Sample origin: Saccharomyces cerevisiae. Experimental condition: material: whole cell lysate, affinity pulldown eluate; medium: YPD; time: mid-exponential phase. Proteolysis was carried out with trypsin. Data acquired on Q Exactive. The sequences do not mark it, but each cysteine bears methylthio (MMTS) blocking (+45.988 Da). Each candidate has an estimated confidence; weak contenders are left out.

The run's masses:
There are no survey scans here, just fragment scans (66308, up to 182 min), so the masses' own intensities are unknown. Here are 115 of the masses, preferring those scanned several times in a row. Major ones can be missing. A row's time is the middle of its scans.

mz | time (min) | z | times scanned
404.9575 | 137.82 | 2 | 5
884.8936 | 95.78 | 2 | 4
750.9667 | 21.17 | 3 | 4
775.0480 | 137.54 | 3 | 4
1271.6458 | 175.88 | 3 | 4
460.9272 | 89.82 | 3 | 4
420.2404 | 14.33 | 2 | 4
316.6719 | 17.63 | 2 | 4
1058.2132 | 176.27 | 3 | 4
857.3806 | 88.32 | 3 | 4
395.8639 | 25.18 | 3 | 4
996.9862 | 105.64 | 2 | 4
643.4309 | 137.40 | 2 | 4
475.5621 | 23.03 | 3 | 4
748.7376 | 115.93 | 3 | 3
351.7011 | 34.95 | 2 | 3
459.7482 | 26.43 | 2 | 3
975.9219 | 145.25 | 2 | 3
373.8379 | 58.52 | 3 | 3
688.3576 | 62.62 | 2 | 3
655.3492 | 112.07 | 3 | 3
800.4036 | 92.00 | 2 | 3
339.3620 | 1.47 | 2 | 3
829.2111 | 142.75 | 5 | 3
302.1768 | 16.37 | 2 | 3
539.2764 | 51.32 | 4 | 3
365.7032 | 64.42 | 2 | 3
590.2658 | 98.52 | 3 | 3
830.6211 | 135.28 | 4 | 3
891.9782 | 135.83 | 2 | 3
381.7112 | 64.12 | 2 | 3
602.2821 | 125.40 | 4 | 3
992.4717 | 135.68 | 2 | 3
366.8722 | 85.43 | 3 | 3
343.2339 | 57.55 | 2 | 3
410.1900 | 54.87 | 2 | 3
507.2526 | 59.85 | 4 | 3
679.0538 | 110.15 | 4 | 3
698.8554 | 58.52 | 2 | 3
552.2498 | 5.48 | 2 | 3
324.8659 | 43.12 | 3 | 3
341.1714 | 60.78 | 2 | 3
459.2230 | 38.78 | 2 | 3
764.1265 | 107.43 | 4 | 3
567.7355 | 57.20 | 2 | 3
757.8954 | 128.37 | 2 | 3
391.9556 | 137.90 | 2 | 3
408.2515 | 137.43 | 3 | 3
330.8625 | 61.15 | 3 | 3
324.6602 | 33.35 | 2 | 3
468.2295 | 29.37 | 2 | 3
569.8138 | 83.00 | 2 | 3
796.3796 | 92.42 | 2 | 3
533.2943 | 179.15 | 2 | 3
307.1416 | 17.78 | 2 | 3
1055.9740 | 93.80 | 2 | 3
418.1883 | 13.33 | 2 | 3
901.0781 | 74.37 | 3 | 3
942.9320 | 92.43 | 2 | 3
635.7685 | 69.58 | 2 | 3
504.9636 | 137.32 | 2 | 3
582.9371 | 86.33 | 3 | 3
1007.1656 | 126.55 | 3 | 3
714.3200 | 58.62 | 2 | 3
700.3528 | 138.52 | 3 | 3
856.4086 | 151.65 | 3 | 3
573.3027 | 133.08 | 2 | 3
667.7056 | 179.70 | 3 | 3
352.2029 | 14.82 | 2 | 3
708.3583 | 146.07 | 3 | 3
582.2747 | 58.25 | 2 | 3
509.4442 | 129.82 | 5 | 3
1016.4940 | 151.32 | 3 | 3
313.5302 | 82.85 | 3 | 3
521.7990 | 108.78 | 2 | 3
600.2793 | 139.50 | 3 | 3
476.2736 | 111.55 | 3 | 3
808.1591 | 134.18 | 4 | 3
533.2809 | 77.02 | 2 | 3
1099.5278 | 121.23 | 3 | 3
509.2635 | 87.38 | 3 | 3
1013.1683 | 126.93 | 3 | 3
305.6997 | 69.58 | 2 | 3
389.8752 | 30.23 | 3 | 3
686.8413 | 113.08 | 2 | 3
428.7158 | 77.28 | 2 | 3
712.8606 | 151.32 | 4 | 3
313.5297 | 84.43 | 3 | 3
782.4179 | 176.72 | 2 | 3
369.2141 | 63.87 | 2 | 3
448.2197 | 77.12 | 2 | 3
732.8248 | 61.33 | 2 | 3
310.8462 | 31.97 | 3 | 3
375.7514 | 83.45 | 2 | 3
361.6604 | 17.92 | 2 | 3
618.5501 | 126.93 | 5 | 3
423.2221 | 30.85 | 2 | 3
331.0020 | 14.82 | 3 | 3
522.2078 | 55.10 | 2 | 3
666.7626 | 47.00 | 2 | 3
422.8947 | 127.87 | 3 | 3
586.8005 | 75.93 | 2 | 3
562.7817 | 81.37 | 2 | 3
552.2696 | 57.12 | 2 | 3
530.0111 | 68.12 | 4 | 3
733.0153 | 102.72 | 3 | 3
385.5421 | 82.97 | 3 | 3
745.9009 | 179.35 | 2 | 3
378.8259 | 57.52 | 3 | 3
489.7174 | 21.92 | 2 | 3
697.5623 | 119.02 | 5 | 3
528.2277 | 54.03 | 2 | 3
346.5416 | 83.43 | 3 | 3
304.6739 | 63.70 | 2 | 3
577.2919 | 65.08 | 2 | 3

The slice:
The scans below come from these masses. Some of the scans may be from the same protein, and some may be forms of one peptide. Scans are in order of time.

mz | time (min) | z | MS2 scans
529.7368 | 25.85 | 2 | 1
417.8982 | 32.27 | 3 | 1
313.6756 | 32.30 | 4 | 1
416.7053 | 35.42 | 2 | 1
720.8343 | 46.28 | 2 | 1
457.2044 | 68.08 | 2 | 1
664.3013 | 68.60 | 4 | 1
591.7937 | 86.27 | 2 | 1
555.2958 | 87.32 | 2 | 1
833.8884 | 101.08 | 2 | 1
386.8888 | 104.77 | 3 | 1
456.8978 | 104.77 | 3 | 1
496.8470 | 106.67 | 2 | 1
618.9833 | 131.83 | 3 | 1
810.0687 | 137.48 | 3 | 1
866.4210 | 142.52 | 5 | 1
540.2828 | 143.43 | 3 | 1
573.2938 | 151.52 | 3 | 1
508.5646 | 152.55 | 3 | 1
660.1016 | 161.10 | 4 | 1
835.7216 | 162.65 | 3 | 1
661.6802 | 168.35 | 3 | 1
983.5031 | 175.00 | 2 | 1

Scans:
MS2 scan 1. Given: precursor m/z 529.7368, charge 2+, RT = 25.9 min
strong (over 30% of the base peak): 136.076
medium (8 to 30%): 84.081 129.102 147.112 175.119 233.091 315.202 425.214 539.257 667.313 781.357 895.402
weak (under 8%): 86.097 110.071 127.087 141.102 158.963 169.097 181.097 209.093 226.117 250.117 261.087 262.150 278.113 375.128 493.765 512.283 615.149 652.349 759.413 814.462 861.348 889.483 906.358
Fragment ions:
136.076 imm Y
781.357 y6
175.119 y1
667.313 y5
539.257 y4
425.214 y3
895.402 y7
262.150 y2
278.113 b2
250.117 a2
375.128 b3-NH3
261.087 b2-NH3
Candidate: YNNQNYSR - 99%
From: 5'-3' exoribonuclease 2 (RAT1, Q02792)

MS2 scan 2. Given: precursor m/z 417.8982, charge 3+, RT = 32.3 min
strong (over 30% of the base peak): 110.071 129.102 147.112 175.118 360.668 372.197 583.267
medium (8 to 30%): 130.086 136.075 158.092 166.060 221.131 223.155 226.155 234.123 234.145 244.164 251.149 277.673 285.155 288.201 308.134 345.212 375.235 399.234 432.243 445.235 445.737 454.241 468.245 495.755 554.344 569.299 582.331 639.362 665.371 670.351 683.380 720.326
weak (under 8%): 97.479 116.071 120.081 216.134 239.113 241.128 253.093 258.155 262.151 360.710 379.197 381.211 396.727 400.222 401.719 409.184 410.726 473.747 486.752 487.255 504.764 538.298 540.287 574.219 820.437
Fragment ions:
372.197 b3
110.071 imm H
129.102 y1-H2O
147.112 y1
244.164 y2
130.086 y1-NH3
670.351 y6
665.371 b6-H2O
683.380 b6
582.331 b5
569.299 y5
495.755 b9-H2O++
432.243 y4
285.155 y5++
454.241 b8++
445.235 b8-H2O++
226.155 y2-H2O
345.212 y3
239.113 int TH
820.437 b7
410.726 b7++
258.155 b2
401.719 b7-H2O++
504.764 b9++
241.128 b2-NH3
Candidate: TRNPLTHSTPK - 99%
From: Large ribosomal subunit protein eL8A (RPL8A, P17076)

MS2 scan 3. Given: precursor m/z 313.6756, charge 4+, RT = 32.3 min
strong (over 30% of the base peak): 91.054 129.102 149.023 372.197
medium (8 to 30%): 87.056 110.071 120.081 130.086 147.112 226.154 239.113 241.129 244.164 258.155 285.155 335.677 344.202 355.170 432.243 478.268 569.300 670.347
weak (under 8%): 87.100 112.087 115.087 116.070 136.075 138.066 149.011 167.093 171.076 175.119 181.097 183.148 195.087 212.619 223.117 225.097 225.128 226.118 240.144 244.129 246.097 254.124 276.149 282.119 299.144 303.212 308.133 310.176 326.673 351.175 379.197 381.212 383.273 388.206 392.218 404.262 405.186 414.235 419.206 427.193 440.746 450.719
The same neutral mass as scan 2, in a different charge state and at about the same time. Recurring here: that scan's b2, b3, y1, y2, y4, y5, y5++ and y6.
Fragment ions:
129.102 y1-H2O
372.197 b3
244.164 y2
110.071 imm H
147.112 y1
258.155 b2
130.086 y1-NH3
241.129 b2-NH3
285.155 y5++
335.677 y6++
432.243 y4
355.170 b3-NH3
569.300 y5
239.113 int TH
226.154 y2-H2O
344.202 a3
87.056 imm N
670.347 y6
392.218 y7++
326.673 y6-H2O++
240.144 b2-H2O
112.087 imm R-NH3
276.149 y5-H2O++
440.746 y8++
427.193 int THST
225.097 int HS
414.235 y4-H2O
Candidate: TRNPLTHSTPK - 99%
From: Large ribosomal subunit protein eL8A (RPL8A, P17076)

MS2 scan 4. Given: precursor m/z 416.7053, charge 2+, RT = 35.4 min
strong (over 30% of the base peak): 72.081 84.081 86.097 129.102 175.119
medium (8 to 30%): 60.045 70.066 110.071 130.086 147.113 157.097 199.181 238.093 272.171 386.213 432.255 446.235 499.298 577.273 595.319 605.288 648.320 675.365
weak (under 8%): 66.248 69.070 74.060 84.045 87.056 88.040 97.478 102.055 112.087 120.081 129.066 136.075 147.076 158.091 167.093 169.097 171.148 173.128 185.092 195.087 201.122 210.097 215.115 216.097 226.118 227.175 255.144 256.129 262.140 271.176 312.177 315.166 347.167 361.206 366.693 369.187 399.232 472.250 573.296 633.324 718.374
Fragment ions:
72.081 imm V
175.119 y1
70.066 imm P
157.097 a2
60.045 a1
446.235 y4
577.273 y5
158.091 y1-NH3
185.092 b2
112.087 imm R-NH3
256.129 b3
347.167 y3
88.040 imm D
Candidate: SPAMVGDR - 90%
From: Large ribosomal subunit protein uL14m (MRPL38, P35996)

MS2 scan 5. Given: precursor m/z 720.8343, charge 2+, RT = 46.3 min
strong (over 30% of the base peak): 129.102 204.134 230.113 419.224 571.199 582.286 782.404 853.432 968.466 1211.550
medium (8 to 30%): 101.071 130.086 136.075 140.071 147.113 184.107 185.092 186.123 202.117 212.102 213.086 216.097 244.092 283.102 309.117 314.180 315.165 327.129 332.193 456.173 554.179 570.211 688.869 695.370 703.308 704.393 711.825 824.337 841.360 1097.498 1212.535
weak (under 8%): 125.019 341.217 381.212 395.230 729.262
Fragment ions:
419.224 y4
782.404 y7
582.286 y5
853.432 y8
968.466 y9
204.134 y2
129.102 y1-H2O
1211.550 y11
571.199 b5-NH3
230.113 b2
711.825 precursor-H2O++
315.165 y3-NH3
695.370 y6
213.086 b2-NH3
570.211 b5-H2O
147.113 y1
244.092 int NE
327.129 b3-NH3
101.071 a1
456.173 b4-NH3
136.075 imm Y
202.117 a2
186.123 y2-H2O
130.086 y1-NH3
332.193 y3
216.097 int TN
212.102 b2-H2O
314.180 y3-H2O
841.360 b8-H2O
729.262 b7-NH3
Candidate: QTNEDASLYSQGK - 99%
From: NAD-capped RNA hydrolase NPY1 (NPY1, P53164)

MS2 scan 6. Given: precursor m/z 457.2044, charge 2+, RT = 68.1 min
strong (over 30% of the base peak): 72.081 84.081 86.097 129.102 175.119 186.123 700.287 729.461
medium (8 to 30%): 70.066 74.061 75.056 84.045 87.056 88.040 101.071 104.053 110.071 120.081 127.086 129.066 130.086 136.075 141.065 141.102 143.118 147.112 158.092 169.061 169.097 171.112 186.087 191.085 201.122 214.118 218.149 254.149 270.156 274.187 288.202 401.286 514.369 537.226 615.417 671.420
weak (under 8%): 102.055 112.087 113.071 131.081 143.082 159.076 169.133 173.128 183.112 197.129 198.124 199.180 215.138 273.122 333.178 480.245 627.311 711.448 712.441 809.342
Fragment ions:
72.081 imm V
186.123 a2
700.287 y5
175.119 y1
136.075 imm Y
537.226 y4
214.118 b2
87.056 a1
274.187 y2
158.092 y1-NH3
112.087 imm R-NH3
Candidate: NVYCNVR - 95%
From: NAD-capped RNA hydrolase NPY1 (NPY1, P53164)

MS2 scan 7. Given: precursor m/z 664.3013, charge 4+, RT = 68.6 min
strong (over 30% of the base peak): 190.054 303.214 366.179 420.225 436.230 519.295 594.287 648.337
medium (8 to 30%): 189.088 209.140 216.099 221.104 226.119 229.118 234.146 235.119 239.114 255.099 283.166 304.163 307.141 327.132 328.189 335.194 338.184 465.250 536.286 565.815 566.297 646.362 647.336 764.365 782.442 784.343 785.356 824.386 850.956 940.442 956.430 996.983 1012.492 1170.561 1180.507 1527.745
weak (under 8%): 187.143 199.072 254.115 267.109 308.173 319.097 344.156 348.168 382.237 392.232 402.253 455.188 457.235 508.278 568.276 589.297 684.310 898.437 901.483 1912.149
Fragment ions:
190.054 b1
764.365 y15++
996.983 y19++
335.194 y3
234.146 y2
255.099 b2-CH4SO
956.430 y10
1180.507 y12
940.442 y18++
824.386 y16-NH3++
319.097 b2
Candidate: [Acetyl]-M[Oxidation]ESQQLSQHPHISHGSACASVTSK - 90%
From: Transposon Ty1-LR4 Gag-Pol polyprotein (TY1B-LR4, P0C2I7) (or a close relative)

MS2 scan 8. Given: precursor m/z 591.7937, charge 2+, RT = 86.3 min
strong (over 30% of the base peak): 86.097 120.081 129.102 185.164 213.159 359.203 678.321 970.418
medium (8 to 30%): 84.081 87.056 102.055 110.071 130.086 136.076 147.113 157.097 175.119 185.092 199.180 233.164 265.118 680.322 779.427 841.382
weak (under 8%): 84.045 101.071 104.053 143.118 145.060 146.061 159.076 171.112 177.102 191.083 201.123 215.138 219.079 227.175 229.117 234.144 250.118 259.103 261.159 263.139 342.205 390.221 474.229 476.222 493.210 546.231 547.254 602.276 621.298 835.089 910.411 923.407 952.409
Fragment ions:
86.097 imm L/I
359.203 y3
185.164 a2
213.159 b2
120.081 imm F
970.418 y8
678.321 y6
841.382 y7
136.076 imm Y
175.119 y1
102.055 imm E
185.092 int PS
157.097 int PS-CO
474.229 y4
84.045 imm E-H2O
621.298 y5
201.123 int VE-CO
342.205 b3
952.409 y8-H2O
229.117 int VE
Candidate: LVEYGFDPSR - 99%
From: Structural maintenance of chromosomes protein 2 (SMC2, P38989)

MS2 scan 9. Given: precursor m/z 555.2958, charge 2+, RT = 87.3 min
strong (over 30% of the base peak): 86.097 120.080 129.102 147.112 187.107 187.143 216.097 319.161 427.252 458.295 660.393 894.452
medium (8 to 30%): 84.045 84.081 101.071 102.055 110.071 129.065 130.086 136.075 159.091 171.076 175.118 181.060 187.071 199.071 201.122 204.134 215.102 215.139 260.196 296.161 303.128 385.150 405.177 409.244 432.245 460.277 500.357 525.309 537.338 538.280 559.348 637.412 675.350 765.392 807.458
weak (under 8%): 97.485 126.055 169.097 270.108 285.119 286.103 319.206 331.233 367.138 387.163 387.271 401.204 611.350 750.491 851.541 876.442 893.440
Fragment ions:
86.097 imm L/I
120.080 imm F
129.102 y1-H2O
147.112 y1
216.097 b2
660.393 y6
84.081 imm K-NH3
559.348 y5
102.055 imm E
260.196 y2
84.045 imm E-H2O
199.071 b2-NH3
807.458 y7
130.086 y1-NH3
303.128 b3
460.277 y4
331.233 y3
286.103 b3-NH3
401.204 int TVEA
285.119 b3-H2O
Candidate: TNSFTVEALK - 99%
From: Glycogen [starch] synthase isoform 1 (GSY1, P23337)

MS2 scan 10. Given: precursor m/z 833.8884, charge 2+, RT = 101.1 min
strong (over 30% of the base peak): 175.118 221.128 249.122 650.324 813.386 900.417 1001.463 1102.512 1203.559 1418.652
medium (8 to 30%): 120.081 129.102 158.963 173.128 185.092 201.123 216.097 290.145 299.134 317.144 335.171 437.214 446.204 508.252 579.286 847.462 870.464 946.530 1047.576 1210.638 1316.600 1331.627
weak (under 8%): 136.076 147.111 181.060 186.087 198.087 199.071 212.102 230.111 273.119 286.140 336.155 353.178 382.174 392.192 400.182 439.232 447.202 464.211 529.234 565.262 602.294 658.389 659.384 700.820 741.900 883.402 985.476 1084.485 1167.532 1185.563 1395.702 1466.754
Fragment ions:
221.128 a2
1203.559 y11
1001.463 y9
1102.512 y10
900.417 y8
249.122 b2
175.118 y1
1418.652 y13
650.324 y6
813.386 y7
579.286 y5
216.097 int SQ
120.081 imm F
508.252 y4
437.214 y3
317.144 int SQT
299.134 int SQT-H2O
1331.627 y12
446.204 b4-H2O
290.145 y2
136.076 imm Y
273.119 y2-NH3
212.102 int QT-H2O
464.211 b4
565.262 b5
336.155 b3
1185.563 y11-H2O
198.087 int SQ-H2O
230.111 int QT
883.402 y8-NH3
700.820 y13-H2O++
Candidate: TFSQTTTSYAAAFDR - 99%
From: Elongation factor Tu, mitochondrial (TUF1, P02992)

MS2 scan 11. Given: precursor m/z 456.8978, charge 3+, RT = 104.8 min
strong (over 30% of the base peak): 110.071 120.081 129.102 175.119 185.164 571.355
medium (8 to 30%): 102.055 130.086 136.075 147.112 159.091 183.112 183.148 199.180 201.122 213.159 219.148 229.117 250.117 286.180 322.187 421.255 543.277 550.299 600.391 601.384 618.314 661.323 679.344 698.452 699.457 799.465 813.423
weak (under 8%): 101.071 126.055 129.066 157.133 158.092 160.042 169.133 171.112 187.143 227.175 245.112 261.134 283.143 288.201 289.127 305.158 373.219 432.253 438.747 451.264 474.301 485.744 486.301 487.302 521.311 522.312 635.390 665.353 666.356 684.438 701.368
Fragment ions:
120.081 imm F
175.119 y1
550.299 y4
102.055 imm E
322.187 y2
421.255 y3
679.344 y5
543.277 b5
158.092 y1-NH3
305.158 y2-NH3
Candidate: GKVEEFEEVFR - 98%
From: 25S rRNA (cytosine(2278)-C(5))-methyltransferase (RCM1, P53972)
Apparently also in the isolation window: IDIPISVR (2+, m/z 456.78): b2 229.117, y4 474.301, y5 571.355, y6 684.438, y7 799.465

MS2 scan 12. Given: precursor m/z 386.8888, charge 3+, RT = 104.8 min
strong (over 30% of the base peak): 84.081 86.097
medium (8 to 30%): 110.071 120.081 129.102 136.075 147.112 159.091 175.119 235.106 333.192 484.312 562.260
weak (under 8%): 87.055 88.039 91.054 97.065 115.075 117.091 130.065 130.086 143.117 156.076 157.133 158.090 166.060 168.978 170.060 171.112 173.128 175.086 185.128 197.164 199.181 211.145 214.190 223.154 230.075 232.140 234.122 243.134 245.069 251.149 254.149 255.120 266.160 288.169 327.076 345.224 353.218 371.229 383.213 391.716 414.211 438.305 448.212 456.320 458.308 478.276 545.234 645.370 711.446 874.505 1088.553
Fragment ions:
86.097 imm L/I
84.081 imm K-NH3
484.312 b4
129.102 y1-H2O
147.112 y1
333.192 y2
562.260 y4
159.091 imm W
130.086 y1-NH3
88.039 imm D
711.446 b6
371.229 b3
456.320 a4
545.234 y4-NH3
243.134 int IE
87.055 imm N
353.218 b3-H2O
448.212 y3
214.190 a2
230.075 int ND
Candidate: KIELLNDWK - 99%
From: SAGA complex/transcription factor TFIID complex subunit TAF12 (TAF12, Q03761)

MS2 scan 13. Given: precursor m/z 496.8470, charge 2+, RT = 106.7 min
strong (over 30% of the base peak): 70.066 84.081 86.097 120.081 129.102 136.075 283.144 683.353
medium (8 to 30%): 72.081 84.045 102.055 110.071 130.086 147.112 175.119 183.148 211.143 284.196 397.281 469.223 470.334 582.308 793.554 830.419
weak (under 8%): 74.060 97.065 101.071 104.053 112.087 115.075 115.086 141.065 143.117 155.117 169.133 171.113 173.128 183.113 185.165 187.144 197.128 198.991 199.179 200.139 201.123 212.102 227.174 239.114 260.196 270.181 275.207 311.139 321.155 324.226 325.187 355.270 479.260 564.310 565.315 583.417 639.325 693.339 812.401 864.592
Fragment ions:
86.097 imm L/I
129.102 y1-H2O
84.081 imm K-NH3
70.066 imm P
470.334 y4
793.554 y7
397.281 y7++
147.112 y1
130.086 y1-NH3
260.196 y2
355.270 y3-H2O
200.139 b2
864.592 y8
197.128 b4-NH3++
583.417 y5
324.226 int PLI
183.113 b2-NH3
Candidate: KAPLIPLLK - 99%
From: Telomere length regulation protein TEL2 (TEL2, P53038)
Apparently also in the isolation window: YFTIMYR (2+, m/z 497.25): y1 175.119, b2 311.139, y3 469.223, y4 582.308, y5 683.353, y6 830.419

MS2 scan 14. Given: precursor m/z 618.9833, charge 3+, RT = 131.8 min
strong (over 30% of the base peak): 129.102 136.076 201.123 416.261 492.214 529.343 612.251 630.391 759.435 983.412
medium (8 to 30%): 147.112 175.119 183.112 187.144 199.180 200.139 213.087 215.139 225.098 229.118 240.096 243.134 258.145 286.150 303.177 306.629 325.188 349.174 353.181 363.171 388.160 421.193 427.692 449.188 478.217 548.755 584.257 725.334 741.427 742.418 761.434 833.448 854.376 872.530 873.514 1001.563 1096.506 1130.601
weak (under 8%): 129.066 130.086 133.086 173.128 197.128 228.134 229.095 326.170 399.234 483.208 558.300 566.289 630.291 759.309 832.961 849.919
Fragment ions:
759.435 y6
630.391 y5
983.412 b8
416.261 y3
492.214 b8++
529.343 y4
136.076 imm Y
612.251 b5
175.119 y1
427.692 b7++
449.188 b4
225.098 b2
303.177 y2
215.139 int TL
741.427 y6-H2O
854.376 b7
725.334 b6
1001.563 y8
363.171 b6++
187.144 int TL-CO
1130.601 y9
243.134 int LE
584.257 a5
286.150 y2-NH3
306.629 b5++
1096.506 b9
388.160 int SHY
421.193 a4
548.755 b9++
483.208 b8-H2O++
399.234 y3-NH3
197.128 int TL-H2O
Candidate: SHSHYLEEIETLIQR - 99%
From: GPI ethanolamine phosphate transferase 1 (MCD4, P36051)

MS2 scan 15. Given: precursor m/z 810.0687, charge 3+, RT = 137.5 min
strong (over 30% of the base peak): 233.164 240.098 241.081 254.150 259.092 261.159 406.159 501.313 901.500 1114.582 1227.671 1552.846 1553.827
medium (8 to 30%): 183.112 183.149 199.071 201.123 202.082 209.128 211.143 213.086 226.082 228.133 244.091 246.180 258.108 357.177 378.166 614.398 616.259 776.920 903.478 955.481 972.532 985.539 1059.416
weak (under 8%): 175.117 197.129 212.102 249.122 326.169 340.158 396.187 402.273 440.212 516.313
Fragment ions:
241.081 b2-H2O
501.313 y4
406.159 b3
1227.671 y10
233.164 int FL-CO
1114.582 y9
259.092 b2
261.159 int FL
378.166 a3
244.091 int NE
955.481 y16++
776.920 y13++
183.149 int LP-CO
985.539 y8
211.143 int LP
228.133 int LN
213.086 int PD
357.177 int LNE
616.259 b5-NH3
614.398 y5
226.082 int NE-H2O
440.212 int NPDI
212.102 int NP
326.169 int PDI
Candidate: [Acetyl]-SEFLNENPDILEENQLPTRK - 90%
From: MIP18 family protein YHR122W (YHR122W, P38829)

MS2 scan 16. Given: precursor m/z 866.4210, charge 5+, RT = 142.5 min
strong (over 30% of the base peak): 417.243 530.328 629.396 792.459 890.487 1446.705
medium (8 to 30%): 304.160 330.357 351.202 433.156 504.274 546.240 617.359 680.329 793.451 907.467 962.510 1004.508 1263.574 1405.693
Fragment ions:
792.459 y6
629.396 y5
530.328 y4
1446.705 y12
417.243 y3
304.160 y2
Candidate: LKPNAPFQYEGPFHVQETM[Oxidation]DFPYKPEANNEYVLLER via the M+1 peak - 45% or LKPN[Deamidated]APFQYEGPFHVQETM[Oxidation]DFPYKPEANNEYVLLER - 10%
From: Membrane-anchored lipid-binding protein LAM6 (LAM6, Q08001), if the peptide is right

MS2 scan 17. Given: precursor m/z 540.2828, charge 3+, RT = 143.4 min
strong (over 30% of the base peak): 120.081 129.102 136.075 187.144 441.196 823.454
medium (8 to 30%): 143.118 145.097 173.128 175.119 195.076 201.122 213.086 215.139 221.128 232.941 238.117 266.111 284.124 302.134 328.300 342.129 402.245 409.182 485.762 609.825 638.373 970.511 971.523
Fragment ions:
120.081 imm F
823.454 y7
173.128 int VT-CO
402.245 y3
638.373 y5
175.119 y1
485.762 y8++
971.523 y8 isotope
609.825 y10++
213.086 b2-H2O
970.511 y8
302.134 b3
201.122 int VT
284.124 b3-H2O
Candidate: [Acetyl]-STAVTFFGQHVLNR - 99%
From: NAD-capped RNA hydrolase NPY1 (NPY1, P53164)

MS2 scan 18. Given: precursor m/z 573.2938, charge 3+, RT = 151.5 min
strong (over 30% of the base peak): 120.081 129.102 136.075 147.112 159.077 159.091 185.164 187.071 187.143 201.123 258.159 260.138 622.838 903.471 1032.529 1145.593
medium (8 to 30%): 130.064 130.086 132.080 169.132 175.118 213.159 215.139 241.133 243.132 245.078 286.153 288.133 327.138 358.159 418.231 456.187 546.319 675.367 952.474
Fragment ions:
159.077 a2
159.091 imm W
1145.593 y10
187.071 b2
258.159 int WV-CO
903.471 y8
129.102 y1-H2O
622.838 y11++
147.112 y1
260.138 int TW-CO
1032.529 y9
185.164 int VL-CO
201.123 y2-NH3
288.133 int TW
130.086 y1-NH3
358.159 int LED
215.139 int LE-CO
213.159 int VL
546.319 y5
675.367 y6
286.153 int WV
456.187 b4-H2O
243.132 int LE
245.078 int ED
418.231 y4
Candidate: DATWVLEDIEKEAAK - 99%
From: 25S rRNA (cytosine(2278)-C(5))-methyltransferase (RCM1, P53972)

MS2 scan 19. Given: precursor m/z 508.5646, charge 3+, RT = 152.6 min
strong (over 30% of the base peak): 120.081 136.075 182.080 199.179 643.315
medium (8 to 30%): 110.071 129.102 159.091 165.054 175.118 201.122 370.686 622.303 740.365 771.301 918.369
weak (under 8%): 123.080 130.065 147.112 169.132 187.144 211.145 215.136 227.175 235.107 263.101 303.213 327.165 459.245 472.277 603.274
Fragment ions:
136.075 imm Y
120.081 imm F
199.179 a2
771.301 y5
918.369 y6
175.118 y1
110.071 imm H
622.303 y4
215.136 int IT
459.245 y3
187.144 int IT-CO
227.175 b2
Candidate: LITDYFCYFHR - 99%
From: Membrane-anchored lipid-binding protein LAM6 (LAM6, Q08001)

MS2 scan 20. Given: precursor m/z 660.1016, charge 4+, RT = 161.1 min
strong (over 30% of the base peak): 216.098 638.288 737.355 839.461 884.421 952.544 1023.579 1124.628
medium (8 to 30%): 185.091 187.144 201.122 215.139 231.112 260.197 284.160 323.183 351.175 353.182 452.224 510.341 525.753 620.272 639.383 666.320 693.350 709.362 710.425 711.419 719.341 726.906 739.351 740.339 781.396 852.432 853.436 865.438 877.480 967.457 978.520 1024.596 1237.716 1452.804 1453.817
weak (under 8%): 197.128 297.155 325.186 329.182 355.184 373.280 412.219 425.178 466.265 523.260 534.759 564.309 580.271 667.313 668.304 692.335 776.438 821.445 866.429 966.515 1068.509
Fragment ions:
737.355 b8
1124.628 y10
638.288 b7
952.544 y8
1023.579 y9
216.098 int SQ
839.461 y7
884.421 b9
710.425 y6
1237.716 y11
510.341 y4
709.362 a8
187.144 y3++
201.122 int TV
719.341 b8-H2O
726.906 y13++
351.175 b4
215.139 int IT
620.272 b7-H2O
1453.817 y13 isotope
260.197 y2
967.457 b10-H2O
877.480 y16++
452.224 b5
1452.804 y13
323.183 a4
639.383 y5
821.445 y7-H2O
329.182 int SQI
534.759 b11-H2O++
373.280 y3
1068.509 b11-H2O
523.260 b6
197.128 int IT-H2O
425.178 int HTAD
776.438 y14++
692.335 b14-NH3++
Candidate: AAAHTADVFTTVSQITALEAEHLLK - 99%
From: Glycogen [starch] synthase isoform 1 (GSY1, P23337)

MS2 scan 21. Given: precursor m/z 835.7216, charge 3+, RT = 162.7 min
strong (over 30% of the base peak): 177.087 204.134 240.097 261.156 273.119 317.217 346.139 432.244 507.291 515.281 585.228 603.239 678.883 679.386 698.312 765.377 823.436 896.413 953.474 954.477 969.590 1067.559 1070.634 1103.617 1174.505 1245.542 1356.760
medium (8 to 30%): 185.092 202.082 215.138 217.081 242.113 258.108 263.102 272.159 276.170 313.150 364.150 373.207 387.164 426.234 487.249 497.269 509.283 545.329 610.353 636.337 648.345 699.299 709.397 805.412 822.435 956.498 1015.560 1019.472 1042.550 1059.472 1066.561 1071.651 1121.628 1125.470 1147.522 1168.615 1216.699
Fragment ions:
1174.505 y9
1245.542 y10
261.156 y2
765.377 y6
896.413 y7
507.291 y4
1059.472 y8
1147.522 b10
636.337 y5
276.170 b2
1019.472 b9
Candidate: FKSPDESVEQLADYMEEFVNK - 99%
From: Glycogen [starch] synthase isoform 1 (GSY1, P23337)

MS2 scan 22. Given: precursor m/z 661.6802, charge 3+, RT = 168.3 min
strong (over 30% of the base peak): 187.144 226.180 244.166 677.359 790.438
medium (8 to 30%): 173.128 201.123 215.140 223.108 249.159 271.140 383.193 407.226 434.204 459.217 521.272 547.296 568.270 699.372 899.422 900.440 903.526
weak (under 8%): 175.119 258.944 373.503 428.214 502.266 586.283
Fragment ions:
677.359 y6
790.438 y7
244.166 y2
903.526 y8
699.372 b7
271.140 int GVN
899.422 b9-H2O
407.226 y3
434.204 int GVNY
568.270 b6-H2O
173.128 int SL-CO
201.123 int SL
521.272 y4
586.283 b6
428.214 b4
Candidate: QADIASLMSYLIGVNYPK - 99%
From: GPI ethanolamine phosphate transferase 1 (MCD4, P36051)

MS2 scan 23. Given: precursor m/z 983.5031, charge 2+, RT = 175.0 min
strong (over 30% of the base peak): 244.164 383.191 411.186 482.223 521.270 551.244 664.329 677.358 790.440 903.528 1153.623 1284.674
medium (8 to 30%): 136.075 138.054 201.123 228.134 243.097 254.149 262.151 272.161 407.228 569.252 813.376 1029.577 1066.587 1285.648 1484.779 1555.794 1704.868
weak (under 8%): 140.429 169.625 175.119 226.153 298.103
Relative to scan 22, this peptide measures about 17.03 Da lighter. Shared peaks include scan 22's y2, y3, y4, y6, y7 and y8. Moved by the same mass: that scan's b4 to 411.186, b6 to 569.252.
Fragment ions:
383.191 a4
411.186 b4
482.223 b5
677.358 y6
551.244 b6-H2O
664.329 b7-H2O
790.440 y7
244.164 y2
1284.674 y11
1153.623 y10
903.528 y8
521.270 y4
1484.779 y13
136.075 imm Y
1066.587 y9
569.252 b6
813.376 b8
201.123 int SL
407.228 y3
254.149 int IAS-H2O
1555.794 y14
272.161 int IAS
298.103 b3
226.153 y2-H2O
Candidate: [Gln->pyro-Glu]-QADIASLMSYLIGVNYPK - 99%
From: GPI ethanolamine phosphate transferase 1 (MCD4, P36051)

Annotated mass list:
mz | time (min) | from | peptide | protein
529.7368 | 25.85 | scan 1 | YNNQNYSR | RAT1
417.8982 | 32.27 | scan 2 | TRNPLTHSTPK | RPL8A
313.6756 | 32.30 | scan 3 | TRNPLTHSTPK | RPL8A
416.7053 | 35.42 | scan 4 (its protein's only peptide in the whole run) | SPAMVGDR | MRPL38 (rests on one peptide)
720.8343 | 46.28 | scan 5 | QTNEDASLYSQGK | NPY1
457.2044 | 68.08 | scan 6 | NVYCNVR | NPY1
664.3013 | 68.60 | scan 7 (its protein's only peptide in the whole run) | [Acetyl]-M[Oxidation]ESQQLSQHPHISHGSACASVTSK | TY1B-LR4 (or a close relative) (rests on one peptide)
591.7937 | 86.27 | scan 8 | LVEYGFDPSR | SMC2
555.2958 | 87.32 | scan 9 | TNSFTVEALK | GSY1
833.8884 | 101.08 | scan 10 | TFSQTTTSYAAAFDR | TUF1
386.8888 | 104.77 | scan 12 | KIELLNDWK | TAF12
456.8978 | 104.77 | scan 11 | GKVEEFEEVFR | RCM1
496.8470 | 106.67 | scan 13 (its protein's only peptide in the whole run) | KAPLIPLLK | TEL2 (rests on one peptide)
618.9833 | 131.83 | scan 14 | SHSHYLEEIETLIQR | MCD4
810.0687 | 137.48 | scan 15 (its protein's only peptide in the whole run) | [Acetyl]-SEFLNENPDILEENQLPTRK | YHR122W (rests on one peptide)
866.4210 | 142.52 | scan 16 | LKPNAPFQYEGPFHVQETM[Oxidation]DFPYKPEANNEYVLLER via the M+1 peak (only a guess) | LAM6, if the peptide is right
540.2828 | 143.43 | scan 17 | [Acetyl]-STAVTFFGQHVLNR | NPY1
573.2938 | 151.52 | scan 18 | DATWVLEDIEKEAAK | RCM1
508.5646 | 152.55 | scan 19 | LITDYFCYFHR | LAM6
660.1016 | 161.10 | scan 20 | AAAHTADVFTTVSQITALEAEHLLK | GSY1
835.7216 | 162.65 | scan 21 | FKSPDESVEQLADYMEEFVNK | GSY1
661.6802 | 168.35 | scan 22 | QADIASLMSYLIGVNYPK | MCD4
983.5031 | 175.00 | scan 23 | [Gln->pyro-Glu]-QADIASLMSYLIGVNYPK | MCD4

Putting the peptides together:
- Scans 5, 6 and 17: 3 peptides of NAD-capped RNA hydrolase NPY1 (NPY1, P53164). These scans cover residues 2-15, 155-167 and 203-209 of its 384 residues.
- Scans 9, 20 and 21: 3 peptides of Glycogen [starch] synthase isoform 1 (GSY1, P23337). These scans cover residues 236-260, 361-370 and 558-578 of its 708 residues.
- Scans 11 and 18: 2 peptides of 25S rRNA (cytosine(2278)-C(5))-methyltransferase (RCM1, P53972). These scans cover residues 6-20 and 445-455 of its 490 residues.
- Scans 14, 22 and 23: 2 peptides of GPI ethanolamine phosphate transferase 1 (MCD4, P36051). These scans cover residues 329-346 and 403-417 of its 919 residues.